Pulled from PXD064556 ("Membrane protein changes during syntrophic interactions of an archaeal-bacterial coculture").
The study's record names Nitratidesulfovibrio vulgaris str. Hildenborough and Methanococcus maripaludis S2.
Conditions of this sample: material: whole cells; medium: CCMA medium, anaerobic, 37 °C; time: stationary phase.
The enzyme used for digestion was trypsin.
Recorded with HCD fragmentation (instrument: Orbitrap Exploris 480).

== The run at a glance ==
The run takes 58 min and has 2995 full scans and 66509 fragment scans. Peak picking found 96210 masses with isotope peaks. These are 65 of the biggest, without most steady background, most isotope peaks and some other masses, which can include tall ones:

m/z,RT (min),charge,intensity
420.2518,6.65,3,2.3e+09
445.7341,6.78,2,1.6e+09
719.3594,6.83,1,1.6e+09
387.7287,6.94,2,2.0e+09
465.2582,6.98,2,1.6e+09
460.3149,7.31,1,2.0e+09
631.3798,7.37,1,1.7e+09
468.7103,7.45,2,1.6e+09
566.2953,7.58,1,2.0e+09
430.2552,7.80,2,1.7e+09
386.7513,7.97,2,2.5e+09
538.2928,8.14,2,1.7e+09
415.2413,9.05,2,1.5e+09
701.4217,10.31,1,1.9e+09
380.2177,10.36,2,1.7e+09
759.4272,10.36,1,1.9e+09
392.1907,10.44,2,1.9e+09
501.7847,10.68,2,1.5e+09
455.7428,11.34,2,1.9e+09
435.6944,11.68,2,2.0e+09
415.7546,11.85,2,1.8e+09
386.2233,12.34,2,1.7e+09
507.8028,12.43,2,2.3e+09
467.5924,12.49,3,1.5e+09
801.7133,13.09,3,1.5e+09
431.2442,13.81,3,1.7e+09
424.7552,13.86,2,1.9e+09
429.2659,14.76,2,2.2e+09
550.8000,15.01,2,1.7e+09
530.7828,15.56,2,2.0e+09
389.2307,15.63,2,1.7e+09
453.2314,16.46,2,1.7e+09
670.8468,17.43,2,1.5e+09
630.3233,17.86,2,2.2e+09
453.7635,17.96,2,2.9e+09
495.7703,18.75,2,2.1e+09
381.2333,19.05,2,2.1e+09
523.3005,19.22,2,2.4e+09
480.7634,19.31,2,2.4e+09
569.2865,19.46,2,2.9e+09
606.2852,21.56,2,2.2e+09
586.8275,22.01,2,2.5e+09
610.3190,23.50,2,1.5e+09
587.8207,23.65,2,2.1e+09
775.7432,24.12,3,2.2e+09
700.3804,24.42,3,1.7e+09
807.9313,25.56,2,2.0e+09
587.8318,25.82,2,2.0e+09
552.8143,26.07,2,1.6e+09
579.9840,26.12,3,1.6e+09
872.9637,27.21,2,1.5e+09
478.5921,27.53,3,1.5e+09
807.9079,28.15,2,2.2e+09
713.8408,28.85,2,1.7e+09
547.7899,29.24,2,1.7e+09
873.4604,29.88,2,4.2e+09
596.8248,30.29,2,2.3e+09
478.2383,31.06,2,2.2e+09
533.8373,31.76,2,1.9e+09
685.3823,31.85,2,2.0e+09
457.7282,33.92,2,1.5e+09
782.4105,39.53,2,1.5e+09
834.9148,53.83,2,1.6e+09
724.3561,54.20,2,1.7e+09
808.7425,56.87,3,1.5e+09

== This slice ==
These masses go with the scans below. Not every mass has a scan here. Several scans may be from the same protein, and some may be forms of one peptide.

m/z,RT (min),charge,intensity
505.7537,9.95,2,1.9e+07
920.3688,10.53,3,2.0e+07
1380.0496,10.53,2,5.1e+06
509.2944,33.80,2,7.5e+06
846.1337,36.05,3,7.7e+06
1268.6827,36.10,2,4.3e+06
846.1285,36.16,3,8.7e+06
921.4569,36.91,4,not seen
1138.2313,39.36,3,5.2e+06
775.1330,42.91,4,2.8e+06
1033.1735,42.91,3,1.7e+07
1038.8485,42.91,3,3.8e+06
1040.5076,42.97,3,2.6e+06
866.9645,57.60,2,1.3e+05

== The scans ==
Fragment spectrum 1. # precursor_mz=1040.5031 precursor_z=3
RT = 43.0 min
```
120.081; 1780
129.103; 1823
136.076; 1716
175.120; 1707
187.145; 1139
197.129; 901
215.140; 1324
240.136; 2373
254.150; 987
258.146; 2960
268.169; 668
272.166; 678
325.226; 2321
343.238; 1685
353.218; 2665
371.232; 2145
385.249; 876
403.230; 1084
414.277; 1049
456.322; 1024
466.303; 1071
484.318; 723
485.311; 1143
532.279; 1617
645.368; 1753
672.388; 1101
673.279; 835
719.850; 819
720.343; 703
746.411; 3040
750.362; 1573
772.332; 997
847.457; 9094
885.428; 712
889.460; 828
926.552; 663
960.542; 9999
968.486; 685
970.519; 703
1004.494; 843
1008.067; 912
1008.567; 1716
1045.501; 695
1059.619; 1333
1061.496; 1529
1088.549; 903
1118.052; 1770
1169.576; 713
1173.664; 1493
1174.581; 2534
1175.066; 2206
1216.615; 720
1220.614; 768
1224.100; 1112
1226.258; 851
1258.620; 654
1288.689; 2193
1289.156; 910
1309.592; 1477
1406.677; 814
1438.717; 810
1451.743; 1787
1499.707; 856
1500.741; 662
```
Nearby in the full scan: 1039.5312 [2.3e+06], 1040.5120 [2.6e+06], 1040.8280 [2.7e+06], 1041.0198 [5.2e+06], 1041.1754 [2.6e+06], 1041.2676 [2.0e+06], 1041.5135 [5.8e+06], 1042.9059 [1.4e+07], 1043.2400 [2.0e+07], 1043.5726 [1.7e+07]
Best hit: LDDEAEVLIDAAEITPGEGAAQAMSDAPAVK + a sodium ion in place of a proton (+21.982 Da) (site open) [uncertain, 40%]
Source protein: Amphi-Trp domain-containing protein (DVU_3217, Q726D6, Nitratidesulfovibrio vulgaris), if the peptide is right
Peak labels: y1-H2O (129.103) | y4 (414.277) | y5 (485.311) | b6 (673.279) | y16^2 (750.362) | b7 (772.332) | b8 (885.428) | y9 (889.460) | y22^2 (1061.496) | y11 (1088.549) | y23^2 (1118.052) | y24^2 (1174.581) | y13 (1216.615) | y25^2 (1224.100) | y16 (1499.707)

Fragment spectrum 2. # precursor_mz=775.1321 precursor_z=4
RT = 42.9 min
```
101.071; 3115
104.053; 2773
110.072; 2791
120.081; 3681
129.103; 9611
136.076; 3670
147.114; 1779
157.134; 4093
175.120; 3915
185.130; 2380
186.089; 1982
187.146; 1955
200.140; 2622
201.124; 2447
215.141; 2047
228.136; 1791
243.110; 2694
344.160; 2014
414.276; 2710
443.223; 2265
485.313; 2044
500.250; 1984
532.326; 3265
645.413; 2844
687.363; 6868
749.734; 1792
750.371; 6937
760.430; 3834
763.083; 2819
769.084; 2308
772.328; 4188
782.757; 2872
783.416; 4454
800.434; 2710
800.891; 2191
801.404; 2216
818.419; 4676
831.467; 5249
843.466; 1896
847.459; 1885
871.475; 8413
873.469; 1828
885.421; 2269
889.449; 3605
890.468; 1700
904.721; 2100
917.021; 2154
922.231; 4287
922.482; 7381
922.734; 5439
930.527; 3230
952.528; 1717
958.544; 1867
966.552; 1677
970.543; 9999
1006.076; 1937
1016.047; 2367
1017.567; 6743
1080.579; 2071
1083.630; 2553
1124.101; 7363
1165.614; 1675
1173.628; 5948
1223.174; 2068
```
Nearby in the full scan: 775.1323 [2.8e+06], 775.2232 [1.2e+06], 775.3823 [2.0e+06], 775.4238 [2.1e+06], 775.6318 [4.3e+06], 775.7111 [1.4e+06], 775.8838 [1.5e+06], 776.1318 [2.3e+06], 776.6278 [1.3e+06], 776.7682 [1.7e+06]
Best hit: LDDEAEVLIDAAEITPGEGAAQAMSDAPAVK [probable, 90%]
Source protein: Amphi-Trp domain-containing protein (DVU_3217, Q726D6, Nitratidesulfovibrio vulgaris)
Peak labels: Imm-Q (101.071) | Imm-M (104.053) | y1-H2O (129.103) | y1 (147.114) | a2 (201.124) | y4 (414.276) | y5 (485.313) | y10-H2O^2 (500.250) | y7 (687.363) | y16^2 (750.371) | b7 (772.328) | y17^2 (800.891) | y8 (818.419) | b8 (885.421) | y9 (889.449)
Likely co-fragmented peptide: KAMLQDIAVLTGGQVVSEDMGIKLENISVADLGTAKR, 5+, precursor 775.02. Ions: y1 (175.120) | b2 (200.140) | y5 (532.326) | y6 (645.413) | b7 (800.434) | b8 (871.475) | b9 (970.543) | b10 (1083.630)

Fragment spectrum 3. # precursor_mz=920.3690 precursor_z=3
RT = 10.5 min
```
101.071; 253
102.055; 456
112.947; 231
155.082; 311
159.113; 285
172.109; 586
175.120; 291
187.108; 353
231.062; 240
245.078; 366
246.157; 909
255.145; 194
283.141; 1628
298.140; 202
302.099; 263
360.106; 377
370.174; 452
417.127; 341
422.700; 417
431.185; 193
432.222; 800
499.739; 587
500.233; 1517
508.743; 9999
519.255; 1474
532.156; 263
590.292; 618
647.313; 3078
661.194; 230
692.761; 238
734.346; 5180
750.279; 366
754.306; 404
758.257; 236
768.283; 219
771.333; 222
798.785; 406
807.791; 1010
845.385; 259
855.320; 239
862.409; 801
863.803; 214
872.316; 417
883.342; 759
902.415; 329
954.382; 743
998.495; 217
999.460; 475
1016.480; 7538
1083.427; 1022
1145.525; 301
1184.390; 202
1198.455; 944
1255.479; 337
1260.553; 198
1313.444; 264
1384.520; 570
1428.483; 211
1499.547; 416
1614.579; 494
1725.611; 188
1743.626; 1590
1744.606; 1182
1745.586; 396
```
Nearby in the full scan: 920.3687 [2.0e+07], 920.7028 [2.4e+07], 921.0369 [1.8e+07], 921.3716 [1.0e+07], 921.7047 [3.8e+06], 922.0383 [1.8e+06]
Best hit: VSEDGEHEAEDGEDDEPGQSGASGEAR [secure, 99%]
Source protein: Amphi-Trp domain-containing protein (DVU_3217, Q726D6, Nitratidesulfovibrio vulgaris)
Peak labels: Imm-Q (101.071) | Imm-E (102.055) | internal PG (155.082) | a2 (159.113) | y1 (175.120) | b2 (187.108) | internal DD (231.062) | internal ED (245.078) | y2 (246.157) | internal PGQ (283.141) | b3-H2O (298.140) | internal EDG (302.099) | internal EDD (360.106) | internal PGQS (370.174) | internal DGED (417.127) | y9-H2O^2 (422.700) | y4 (432.222) | y11-H2O^2 (499.739) | y11-NH3^2 (500.233) | y11^2 (508.743) | y5 (519.255) | y6 (590.292) | y7 (647.313) | b13^2 (692.761) | y8 (734.346) | b14^2 (750.279) | b7 (754.306) | b15-H2O^2 (798.785) | b15^2 (807.791) | y9-NH3 (845.385) | y9 (862.409) | b16^2 (872.316) | b8 (883.342) | b9 (954.382) | y11-NH3 (999.460) | y11 (1016.480) | b10 (1083.427) | y12 (1145.525) | b11 (1198.455) | b12 (1255.479) | y13 (1260.553) | b13 (1384.520) | b14 (1499.547) | b15 (1614.579) | b16-H2O (1725.611) | b16 (1743.626)

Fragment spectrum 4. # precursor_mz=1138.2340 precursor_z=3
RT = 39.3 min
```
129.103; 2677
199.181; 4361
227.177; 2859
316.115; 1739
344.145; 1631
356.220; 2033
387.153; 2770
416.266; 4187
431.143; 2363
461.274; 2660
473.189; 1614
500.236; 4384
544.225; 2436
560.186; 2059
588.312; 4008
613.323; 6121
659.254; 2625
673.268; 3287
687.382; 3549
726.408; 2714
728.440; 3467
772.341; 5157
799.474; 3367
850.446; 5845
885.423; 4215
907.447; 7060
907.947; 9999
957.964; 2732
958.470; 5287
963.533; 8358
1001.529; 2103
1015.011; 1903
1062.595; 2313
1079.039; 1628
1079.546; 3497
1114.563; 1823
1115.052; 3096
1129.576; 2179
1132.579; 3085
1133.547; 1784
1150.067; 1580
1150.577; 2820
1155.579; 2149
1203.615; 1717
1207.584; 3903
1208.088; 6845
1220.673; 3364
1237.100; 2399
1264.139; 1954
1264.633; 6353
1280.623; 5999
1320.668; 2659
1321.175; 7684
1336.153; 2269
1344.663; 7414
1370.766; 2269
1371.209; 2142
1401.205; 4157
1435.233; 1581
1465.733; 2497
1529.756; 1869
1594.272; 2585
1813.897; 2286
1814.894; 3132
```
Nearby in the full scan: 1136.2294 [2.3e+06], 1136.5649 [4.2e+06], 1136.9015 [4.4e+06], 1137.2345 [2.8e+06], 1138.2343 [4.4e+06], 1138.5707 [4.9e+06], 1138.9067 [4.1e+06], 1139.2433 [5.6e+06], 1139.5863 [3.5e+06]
Best hit: LDDEAEVLIDAAEITPGEGAAQAMSDAPAVKEGK picked at isotope +1 [secure, 99%]
Source protein: Amphi-Trp domain-containing protein (DVU_3217, Q726D6, Nitratidesulfovibrio vulgaris)
Peak labels: y1-H2O (129.103) | internal DEA (316.115) | b3 (344.145) | internal DAAE (387.153) | internal DDEA (431.143) | y4 (461.274) | b4 (473.189) | b5 (544.225) | b6 (673.268) | y7 (728.440) | b7 (772.341) | y8 (799.474) | b8 (885.423) | y19^2 (907.447) | y19^2+i (907.947) | y20^2 (957.964) | y20^2+i (958.470) | y10 (1001.529) | y22^2 (1079.039) | y22^2+i (1079.546) | y23^2 (1114.563) | y11 (1132.579) | y24^2 (1150.067) | y24^2+i (1150.577) | y12 (1203.615) | y25^2 (1207.584) | y25^2+i (1208.088) | y26^2 (1264.139) | y26^2+i (1264.633) | y27^2 (1320.668) | y27^2+i (1321.175) | y19 (1813.897) | y19+i (1814.894)

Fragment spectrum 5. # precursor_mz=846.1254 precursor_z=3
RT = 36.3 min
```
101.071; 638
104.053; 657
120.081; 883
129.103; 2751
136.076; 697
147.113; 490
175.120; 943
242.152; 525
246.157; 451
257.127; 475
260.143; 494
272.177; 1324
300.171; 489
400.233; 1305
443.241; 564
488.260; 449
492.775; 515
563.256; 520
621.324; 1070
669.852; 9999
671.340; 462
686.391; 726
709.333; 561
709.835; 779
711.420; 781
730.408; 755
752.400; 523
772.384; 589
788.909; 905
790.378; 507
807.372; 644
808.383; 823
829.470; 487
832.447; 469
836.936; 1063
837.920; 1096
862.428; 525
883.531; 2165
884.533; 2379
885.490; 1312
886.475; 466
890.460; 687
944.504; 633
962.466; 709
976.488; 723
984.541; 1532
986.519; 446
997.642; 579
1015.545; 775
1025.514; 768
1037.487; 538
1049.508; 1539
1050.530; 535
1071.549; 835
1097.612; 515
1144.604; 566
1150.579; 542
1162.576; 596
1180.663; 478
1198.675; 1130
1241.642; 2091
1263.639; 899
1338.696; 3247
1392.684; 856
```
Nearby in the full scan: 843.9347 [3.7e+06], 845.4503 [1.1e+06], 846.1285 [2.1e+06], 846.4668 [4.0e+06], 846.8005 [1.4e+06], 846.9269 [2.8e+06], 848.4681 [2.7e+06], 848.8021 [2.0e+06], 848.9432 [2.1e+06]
Best hit: IQKGDETLVLTPPEAVDLELEAR [secure, 99%]
Source protein: Amphi-Trp domain-containing protein (DVU_3217, Q726D6, Nitratidesulfovibrio vulgaris)
Peak labels: Imm-Q (101.071) | y1 (175.120) | b2 (242.152) | y2 (246.157) | b8^2 (443.241) | b9^2 (492.775) | y11^2 (621.324) | y12^2 (669.852) | b6 (671.340) | y6 (730.408) | b14-H2O^2 (752.400) | b7 (772.384) | y8 (944.504) | b9 (984.541) | y9 (1015.545) | b10 (1097.612) | y10 (1144.604) | b11-H2O (1180.663) | b11 (1198.675) | y11 (1241.642) | y12 (1338.696)

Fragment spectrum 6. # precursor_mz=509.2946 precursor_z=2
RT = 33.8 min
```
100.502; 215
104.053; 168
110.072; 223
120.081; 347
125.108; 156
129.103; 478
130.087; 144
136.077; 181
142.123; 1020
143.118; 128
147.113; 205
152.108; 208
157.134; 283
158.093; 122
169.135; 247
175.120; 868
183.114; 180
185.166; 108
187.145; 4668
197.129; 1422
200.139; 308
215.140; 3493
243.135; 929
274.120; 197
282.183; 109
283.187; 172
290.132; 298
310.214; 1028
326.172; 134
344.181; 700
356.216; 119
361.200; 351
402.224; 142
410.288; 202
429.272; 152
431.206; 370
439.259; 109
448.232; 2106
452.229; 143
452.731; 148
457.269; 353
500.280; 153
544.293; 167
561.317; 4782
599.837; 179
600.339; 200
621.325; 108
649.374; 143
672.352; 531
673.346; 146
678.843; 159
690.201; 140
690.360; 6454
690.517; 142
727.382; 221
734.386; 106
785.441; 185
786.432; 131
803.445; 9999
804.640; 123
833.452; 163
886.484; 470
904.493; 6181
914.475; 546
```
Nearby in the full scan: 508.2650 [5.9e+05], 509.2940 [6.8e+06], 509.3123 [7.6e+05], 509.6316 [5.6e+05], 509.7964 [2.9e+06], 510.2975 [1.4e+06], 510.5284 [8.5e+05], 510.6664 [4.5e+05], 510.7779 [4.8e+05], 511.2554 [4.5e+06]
Best hit: ITLEISWR [secure, 99%]
Source protein: Amphi-Trp domain-containing protein (DVU_3217, Q726D6, Nitratidesulfovibrio vulgaris)
Peak labels: y1-NH3 (158.093) | y1 (175.120) | a2 (187.145) | b2-H2O (197.129) | b2 (215.140) | internal LE (243.135) | internal SW (274.120) | b3-H2O (310.214) | internal TLE-H2O (326.172) | internal TLE (344.181) | y2 (361.200) | y6^2 (402.224) | a4 (429.272) | y3-NH3 (431.206) | b4-H2O (439.259) | y3 (448.232) | b4 (457.269) | y4-NH3 (544.293) | y4 (561.317) | y5-H2O (672.352) | y5 (690.360) | y6-H2O (785.441) | y6 (803.445) | y7-H2O (886.484) | y7 (904.493)

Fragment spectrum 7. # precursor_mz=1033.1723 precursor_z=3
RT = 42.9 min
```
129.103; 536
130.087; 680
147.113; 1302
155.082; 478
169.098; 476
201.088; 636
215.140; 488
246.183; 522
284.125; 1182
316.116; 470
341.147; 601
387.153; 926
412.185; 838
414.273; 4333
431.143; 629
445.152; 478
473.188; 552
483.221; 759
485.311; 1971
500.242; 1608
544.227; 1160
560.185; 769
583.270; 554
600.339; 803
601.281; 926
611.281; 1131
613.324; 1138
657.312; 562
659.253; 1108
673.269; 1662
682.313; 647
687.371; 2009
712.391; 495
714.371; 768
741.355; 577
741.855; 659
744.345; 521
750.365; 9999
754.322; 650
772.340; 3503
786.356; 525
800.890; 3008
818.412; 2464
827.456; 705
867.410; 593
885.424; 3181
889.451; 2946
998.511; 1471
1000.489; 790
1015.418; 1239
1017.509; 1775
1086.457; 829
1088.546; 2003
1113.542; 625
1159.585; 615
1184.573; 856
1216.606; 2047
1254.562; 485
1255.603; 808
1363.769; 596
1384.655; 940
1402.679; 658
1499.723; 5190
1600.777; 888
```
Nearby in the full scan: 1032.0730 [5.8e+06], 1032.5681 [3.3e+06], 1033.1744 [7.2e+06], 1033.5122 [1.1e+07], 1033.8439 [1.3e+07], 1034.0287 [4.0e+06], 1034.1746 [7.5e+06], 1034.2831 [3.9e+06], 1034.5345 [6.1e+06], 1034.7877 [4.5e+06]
Same neutral mass as scan 2, in a different charge state and at about the same time. Shared peaks include scan 2's y1, y4, y5, y7, y8, y9, y16^2 and y17^2.
Best hit: LDDEAEVLIDAAEITPGEGAAQAMSDAPAVK [secure, 99%]
Source protein: Amphi-Trp domain-containing protein (DVU_3217, Q726D6, Nitratidesulfovibrio vulgaris)
Peak labels: y1-H2O (129.103) | y1-NH3 (130.087) | y1 (147.113) | internal PG (155.082) | internal AP (169.098) | internal EA (201.088) | internal IT (215.140) | y2 (246.183) | internal PGE (284.125) | internal DEA (316.116) | internal PGEG (341.147) | internal DAAE (387.153) | internal PGEGA (412.185) | y4 (414.273) | internal DDEA (431.143) | b4 (473.188) | internal PGEGAA (483.221) | y5 (485.311) | b5 (544.227) | y6 (600.339) | b6 (673.269) | y7 (687.371) | y16-H2O^2 (741.355) | y16-NH3^2 (741.855) | a7 (744.345) | y16^2 (750.365) | b7-H2O (754.322) | b7 (772.340) | y17^2 (800.890) | y8 (818.412) | b8-H2O (867.410) | b8 (885.424) | y9 (889.451) | b9 (998.511) | y10-NH3 (1000.489) | y10 (1017.509) | y11 (1088.546) | b10 (1113.542) | y12 (1159.585) | b11 (1184.573) | y13 (1216.606) | b12 (1255.603) | b13 (1384.655) | y15 (1402.679) | y16 (1499.723) | y17 (1600.777)

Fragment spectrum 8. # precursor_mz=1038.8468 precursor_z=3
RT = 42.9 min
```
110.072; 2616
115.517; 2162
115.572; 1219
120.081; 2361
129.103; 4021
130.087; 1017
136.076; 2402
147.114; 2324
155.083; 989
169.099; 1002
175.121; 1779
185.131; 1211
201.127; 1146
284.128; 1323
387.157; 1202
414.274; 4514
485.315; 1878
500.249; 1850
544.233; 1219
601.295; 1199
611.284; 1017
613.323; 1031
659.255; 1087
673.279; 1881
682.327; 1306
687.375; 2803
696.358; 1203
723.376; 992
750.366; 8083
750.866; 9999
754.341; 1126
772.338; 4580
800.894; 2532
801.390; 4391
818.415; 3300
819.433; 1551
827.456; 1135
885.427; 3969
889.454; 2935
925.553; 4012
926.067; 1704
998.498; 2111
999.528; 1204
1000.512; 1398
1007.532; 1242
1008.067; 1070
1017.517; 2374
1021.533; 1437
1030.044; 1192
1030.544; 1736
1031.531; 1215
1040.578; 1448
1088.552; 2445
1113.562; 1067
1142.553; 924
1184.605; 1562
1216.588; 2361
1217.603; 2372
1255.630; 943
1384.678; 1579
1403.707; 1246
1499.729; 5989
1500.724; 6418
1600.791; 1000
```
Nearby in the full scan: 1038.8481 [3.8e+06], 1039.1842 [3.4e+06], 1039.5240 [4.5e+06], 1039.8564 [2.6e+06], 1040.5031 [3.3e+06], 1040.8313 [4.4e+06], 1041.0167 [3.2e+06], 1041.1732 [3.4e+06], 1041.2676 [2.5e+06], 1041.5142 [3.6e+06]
Best hit: LDDEAEVLIDAAEITP[Oxidation]GEGAAQAMSDAPAVK picked at isotope +1 [secure, 99%]
Source protein: Amphi-Trp domain-containing protein (DVU_3217, Q726D6, Nitratidesulfovibrio vulgaris)
Peak labels: y1-H2O (129.103) | y1-NH3 (130.087) | y1 (147.114) | a2 (201.127) | internal DAP (284.128) | internal DAAE (387.157) | y4 (414.274) | y5 (485.315) | y10-H2O^2 (500.249) | b5 (544.233) | b6 (673.279) | y7 (687.375) | b7-H2O (754.341) | b7 (772.338) | y8-NH3 (801.390) | y8 (818.415) | b8 (885.427) | y9 (889.454) | b9 (998.498) | y10 (1017.517) | y11 (1088.552) | b10 (1113.562) | y12-NH3 (1142.553) | y13 (1216.588) | b12 (1255.630) | y15-H2O (1384.678) | y30^2 (1500.724)

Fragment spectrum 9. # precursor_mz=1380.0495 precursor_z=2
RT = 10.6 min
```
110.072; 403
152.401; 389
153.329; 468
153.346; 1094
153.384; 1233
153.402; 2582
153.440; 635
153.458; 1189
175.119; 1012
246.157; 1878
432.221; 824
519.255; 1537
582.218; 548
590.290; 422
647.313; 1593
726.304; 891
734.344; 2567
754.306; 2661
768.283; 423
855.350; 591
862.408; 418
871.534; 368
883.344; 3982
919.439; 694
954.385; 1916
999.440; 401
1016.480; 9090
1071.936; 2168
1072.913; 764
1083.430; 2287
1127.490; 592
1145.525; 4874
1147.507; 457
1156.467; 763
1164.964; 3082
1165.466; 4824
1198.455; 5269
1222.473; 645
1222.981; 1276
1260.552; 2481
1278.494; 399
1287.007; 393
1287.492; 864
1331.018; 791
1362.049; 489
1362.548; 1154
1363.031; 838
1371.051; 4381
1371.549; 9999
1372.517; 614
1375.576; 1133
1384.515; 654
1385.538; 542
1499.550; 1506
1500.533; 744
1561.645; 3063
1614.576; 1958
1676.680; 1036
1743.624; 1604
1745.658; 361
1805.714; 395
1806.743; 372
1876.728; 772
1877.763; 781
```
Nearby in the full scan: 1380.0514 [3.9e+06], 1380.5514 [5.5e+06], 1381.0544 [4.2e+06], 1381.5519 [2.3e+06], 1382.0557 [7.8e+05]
Same neutral mass as scan 3, in a different charge state and at about the same time. Recurring here: scan 3's y5, y6, y7, y8, y9, y11, y12 and y13.
Best hit: VSEDGEHEAEDGEDDEPGQSGASGEAR [secure, 99%]
Source protein: Amphi-Trp domain-containing protein (DVU_3217, Q726D6, Nitratidesulfovibrio vulgaris)
Peak labels: Imm-H (110.072) | y1 (175.119) | y2 (246.157) | y4 (432.221) | y5 (519.255) | y6 (590.290) | y7 (647.313) | a7 (726.304) | y8 (734.344) | b7 (754.306) | a8 (855.350) | y9 (862.408) | b8 (883.344) | y10 (919.439) | b9 (954.385) | y11-NH3 (999.440) | y11 (1016.480) | y21^2 (1071.936) | b10 (1083.430) | y12 (1145.525) | y23-NH3^2 (1156.467) | y23^2 (1164.964) | y23^2+i (1165.466) | b11 (1198.455) | y24^2 (1222.473) | y24^2+i (1222.981) | y13 (1260.552) | y25-NH3^2 (1278.494) | y25^2 (1287.007) | precursor-H2O^2 (1371.051) | precursor-NH3^2 (1371.549) | y14 (1375.576) | b13 (1384.515) | b14 (1499.550) | y16 (1561.645) | b15 (1614.576) | y17 (1676.680) | b16 (1743.624) | y18 (1805.714) | y19 (1876.728)

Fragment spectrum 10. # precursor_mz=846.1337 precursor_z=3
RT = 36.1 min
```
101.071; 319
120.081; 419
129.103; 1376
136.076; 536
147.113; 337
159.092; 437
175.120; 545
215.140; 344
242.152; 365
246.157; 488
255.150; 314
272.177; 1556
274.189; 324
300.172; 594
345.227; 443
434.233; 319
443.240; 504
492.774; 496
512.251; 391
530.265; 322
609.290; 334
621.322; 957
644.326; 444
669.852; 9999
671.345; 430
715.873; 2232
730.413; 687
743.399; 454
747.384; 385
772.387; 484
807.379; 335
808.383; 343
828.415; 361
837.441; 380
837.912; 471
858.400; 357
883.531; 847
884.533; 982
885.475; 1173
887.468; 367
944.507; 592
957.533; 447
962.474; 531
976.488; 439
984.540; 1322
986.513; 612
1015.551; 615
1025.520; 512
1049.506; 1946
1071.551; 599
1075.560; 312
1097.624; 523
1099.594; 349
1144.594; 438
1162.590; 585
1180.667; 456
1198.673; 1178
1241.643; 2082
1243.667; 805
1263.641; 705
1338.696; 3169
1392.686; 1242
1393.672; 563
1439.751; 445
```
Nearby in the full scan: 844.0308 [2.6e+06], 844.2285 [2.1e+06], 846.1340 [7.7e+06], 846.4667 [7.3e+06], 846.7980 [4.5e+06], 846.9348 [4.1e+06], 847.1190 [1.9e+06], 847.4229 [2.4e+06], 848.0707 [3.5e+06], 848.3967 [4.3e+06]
The same precursor as scan 5 and at about the same time. Recurring here: scan 5's y6, y8, y9, y10, y11, y11^2, y12 and y12^2.
Best hit: IQKGDETLVLTPPEAVDLELEAR [probable, 90%]
Source protein: Amphi-Trp domain-containing protein (DVU_3217, Q726D6, Nitratidesulfovibrio vulgaris)
Peak labels: Imm-Q (101.071) | y1 (175.120) | internal TL (215.140) | b2 (242.152) | y2 (246.157) | b8-H2O^2 (434.233) | b8^2 (443.240) | b9^2 (492.774) | internal PPEAVD (609.290) | y11^2 (621.322) | y12^2 (669.852) | b6 (671.345) | y6 (730.413) | b7 (772.387) | y7-NH3 (828.415) | b8 (885.475) | y8 (944.507) | b9 (984.540) | y9 (1015.551) | y20-NH3^2 (1075.560) | b10 (1097.624) | y10 (1144.594) | b11-H2O (1180.667) | b11 (1198.673) | y11 (1241.643) | y12 (1338.696) | y13 (1439.751)
Likely co-fragmented peptide: WIETISSQWTDGIR, 2+, precursor 846.43. Ions: b2 (300.172) | y3 (345.227) | b4 (530.265) | y6 (747.384) | y8 (962.474) | y9 (1049.506) | y10 (1162.590) | y11 (1263.641) | y12 (1392.686)

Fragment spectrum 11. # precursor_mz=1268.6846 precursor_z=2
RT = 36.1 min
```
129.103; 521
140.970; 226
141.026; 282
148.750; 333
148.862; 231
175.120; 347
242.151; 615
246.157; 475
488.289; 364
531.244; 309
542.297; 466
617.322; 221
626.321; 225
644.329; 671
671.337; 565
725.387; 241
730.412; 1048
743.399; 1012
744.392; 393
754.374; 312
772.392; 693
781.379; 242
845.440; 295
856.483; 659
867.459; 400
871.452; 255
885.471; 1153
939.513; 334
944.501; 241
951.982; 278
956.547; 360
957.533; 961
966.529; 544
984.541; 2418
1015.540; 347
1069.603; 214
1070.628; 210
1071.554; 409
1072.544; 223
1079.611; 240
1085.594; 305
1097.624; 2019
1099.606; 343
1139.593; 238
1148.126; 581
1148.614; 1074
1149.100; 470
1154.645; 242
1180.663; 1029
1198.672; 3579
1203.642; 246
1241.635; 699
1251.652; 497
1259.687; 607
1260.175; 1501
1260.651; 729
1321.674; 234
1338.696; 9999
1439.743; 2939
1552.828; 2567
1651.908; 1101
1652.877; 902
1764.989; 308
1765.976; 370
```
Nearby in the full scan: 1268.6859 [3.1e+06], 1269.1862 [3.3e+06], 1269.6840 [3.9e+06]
The same neutral mass as scan 5, at another charge and at about the same time. Shared peaks include scan 5's b11, y1, y2, y6, y8, y9, y11 and y12.
Best hit: IQKGDETLVLTPPEAVDLELEAR [secure, 99%]
Source protein: Amphi-Trp domain-containing protein (DVU_3217, Q726D6, Nitratidesulfovibrio vulgaris)
Peak labels: y1 (175.120) | b2 (242.151) | y2 (246.157) | y4 (488.289) | b5 (542.297) | y5 (617.322) | b6 (671.337) | y6 (730.412) | a7 (744.392) | b7-H2O (754.374) | b7 (772.392) | y7 (845.440) | b8-H2O (867.459) | b8 (885.471) | y8 (944.501) | a9 (956.547) | b9-H2O (966.529) | b9 (984.541) | y9 (1015.540) | b10-H2O (1079.611) | b10 (1097.624) | y21-NH3^2 (1139.593) | y21^2 (1148.126) | b11-H2O (1180.663) | b11 (1198.672) | y22-NH3^2 (1203.642) | y11 (1241.635) | precursor-H2O^2 (1259.687) | precursor-NH3^2 (1260.175) | y12-NH3 (1321.674) | y12 (1338.696) | y13 (1439.743) | y14 (1552.828) | y15 (1651.908) | y16 (1764.989)

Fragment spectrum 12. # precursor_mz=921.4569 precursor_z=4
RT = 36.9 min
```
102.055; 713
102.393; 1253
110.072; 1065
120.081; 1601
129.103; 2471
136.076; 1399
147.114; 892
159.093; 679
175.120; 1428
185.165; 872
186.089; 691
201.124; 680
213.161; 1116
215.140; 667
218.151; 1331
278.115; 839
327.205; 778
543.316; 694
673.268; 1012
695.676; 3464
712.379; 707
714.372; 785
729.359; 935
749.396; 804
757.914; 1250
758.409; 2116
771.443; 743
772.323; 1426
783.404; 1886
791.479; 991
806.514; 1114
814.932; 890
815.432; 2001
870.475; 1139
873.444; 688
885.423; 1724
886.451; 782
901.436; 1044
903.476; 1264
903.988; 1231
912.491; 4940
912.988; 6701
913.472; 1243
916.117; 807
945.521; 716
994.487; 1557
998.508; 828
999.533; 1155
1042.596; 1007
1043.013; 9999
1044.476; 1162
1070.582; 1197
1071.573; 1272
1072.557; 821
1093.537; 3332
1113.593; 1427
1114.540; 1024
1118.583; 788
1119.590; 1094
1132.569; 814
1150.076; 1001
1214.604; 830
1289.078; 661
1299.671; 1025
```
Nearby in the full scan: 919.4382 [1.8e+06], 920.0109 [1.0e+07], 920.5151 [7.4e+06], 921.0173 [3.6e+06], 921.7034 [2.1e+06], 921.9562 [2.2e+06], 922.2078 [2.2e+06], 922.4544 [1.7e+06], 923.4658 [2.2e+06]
Against scan 2, the neutral mass is about 585.30 Da heavier. Shared peaks include scan 2's b8. Shifted by that mass, divided by the ion's charge: scan 2's y16^2 to 1043.013 (y21^2 here), y17^2 to 1093.537 (y22^2 here).
Best hit: LDDEAEVLIDAAEITPGEGAAQAMSDAPAVKEGKDR [probable, 90%]
Source protein: Amphi-Trp domain-containing protein (DVU_3217, Q726D6, Nitratidesulfovibrio vulgaris)
Peak labels: Imm-E (102.055) | y4^3 (159.093) | y1 (175.120) | a2 (201.124) | b6 (673.268) | y21^3 (695.676) | y22^3 (729.359) | b8 (885.423) | y18^2 (901.436) | y20^2 (994.487) | b9 (998.508) | y21^2 (1043.013) | y10 (1070.582) | y22^2 (1093.537) | y23^2 (1150.076) | y24^2 (1214.604)

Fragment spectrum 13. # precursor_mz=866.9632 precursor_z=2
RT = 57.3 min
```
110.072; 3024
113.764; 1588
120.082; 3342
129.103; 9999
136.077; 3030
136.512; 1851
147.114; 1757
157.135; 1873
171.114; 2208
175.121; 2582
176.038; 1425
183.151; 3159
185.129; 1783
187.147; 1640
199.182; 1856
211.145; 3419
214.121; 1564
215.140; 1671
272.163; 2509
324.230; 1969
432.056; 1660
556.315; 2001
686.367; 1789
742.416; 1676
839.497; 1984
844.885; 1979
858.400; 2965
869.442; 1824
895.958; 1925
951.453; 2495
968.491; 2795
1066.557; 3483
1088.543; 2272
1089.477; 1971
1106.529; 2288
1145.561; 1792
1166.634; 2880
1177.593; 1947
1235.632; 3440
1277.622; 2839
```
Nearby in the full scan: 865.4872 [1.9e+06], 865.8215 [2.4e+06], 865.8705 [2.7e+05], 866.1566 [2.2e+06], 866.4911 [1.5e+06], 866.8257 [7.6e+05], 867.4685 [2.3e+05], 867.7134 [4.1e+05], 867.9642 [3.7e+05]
Best hit: unknown

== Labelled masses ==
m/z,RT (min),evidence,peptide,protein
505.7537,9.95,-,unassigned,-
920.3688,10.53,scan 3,VSEDGEHEAEDGEDDEPGQSGASGEAR,Amphi-Trp domain-containing protein (Q726D6)
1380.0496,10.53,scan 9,VSEDGEHEAEDGEDDEPGQSGASGEAR,Amphi-Trp domain-containing protein (Q726D6)
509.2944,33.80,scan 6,ITLEISWR,Amphi-Trp domain-containing protein (Q726D6)
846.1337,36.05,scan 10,IQKGDETLVLTPPEAVDLELEAR,Amphi-Trp domain-containing protein (Q726D6)
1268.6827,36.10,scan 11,IQKGDETLVLTPPEAVDLELEAR,Amphi-Trp domain-containing protein (Q726D6)
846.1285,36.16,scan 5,IQKGDETLVLTPPEAVDLELEAR,Amphi-Trp domain-containing protein (Q726D6)
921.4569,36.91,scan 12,LDDEAEVLIDAAEITPGEGAAQAMSDAPAVKEGKDR,Amphi-Trp domain-containing protein (Q726D6)
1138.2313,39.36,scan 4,LDDEAEVLIDAAEITPGEGAAQAMSDAPAVKEGK picked at isotope +1,Amphi-Trp domain-containing protein (Q726D6)
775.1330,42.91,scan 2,LDDEAEVLIDAAEITPGEGAAQAMSDAPAVK,Amphi-Trp domain-containing protein (Q726D6)
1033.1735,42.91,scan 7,LDDEAEVLIDAAEITPGEGAAQAMSDAPAVK,Amphi-Trp domain-containing protein (Q726D6)
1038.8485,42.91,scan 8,LDDEAEVLIDAAEITP[Oxidation]GEGAAQAMSDAPAVK picked at isotope +1,Amphi-Trp domain-containing protein (Q726D6)
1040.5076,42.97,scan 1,"LDDEAEVLIDAAEITPGEGAAQAMSDAPAVK plus a sodium ion in place of a proton (+21.982 Da), site not determined (only a guess)","Amphi-Trp domain-containing protein (Q726D6), if the peptide is right"
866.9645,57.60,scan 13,unassigned,-

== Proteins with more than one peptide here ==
- Scans 2, 3, 4, 5, 6, 7, 8, 9, 10, 11 and 12: 6 peptides of Amphi-Trp domain-containing protein (DVU_3217, Q726D6, Nitratidesulfovibrio vulgaris). These scans cover residues 35-57 and 65-135 of its 142 residues. Scan 1 may belong here too.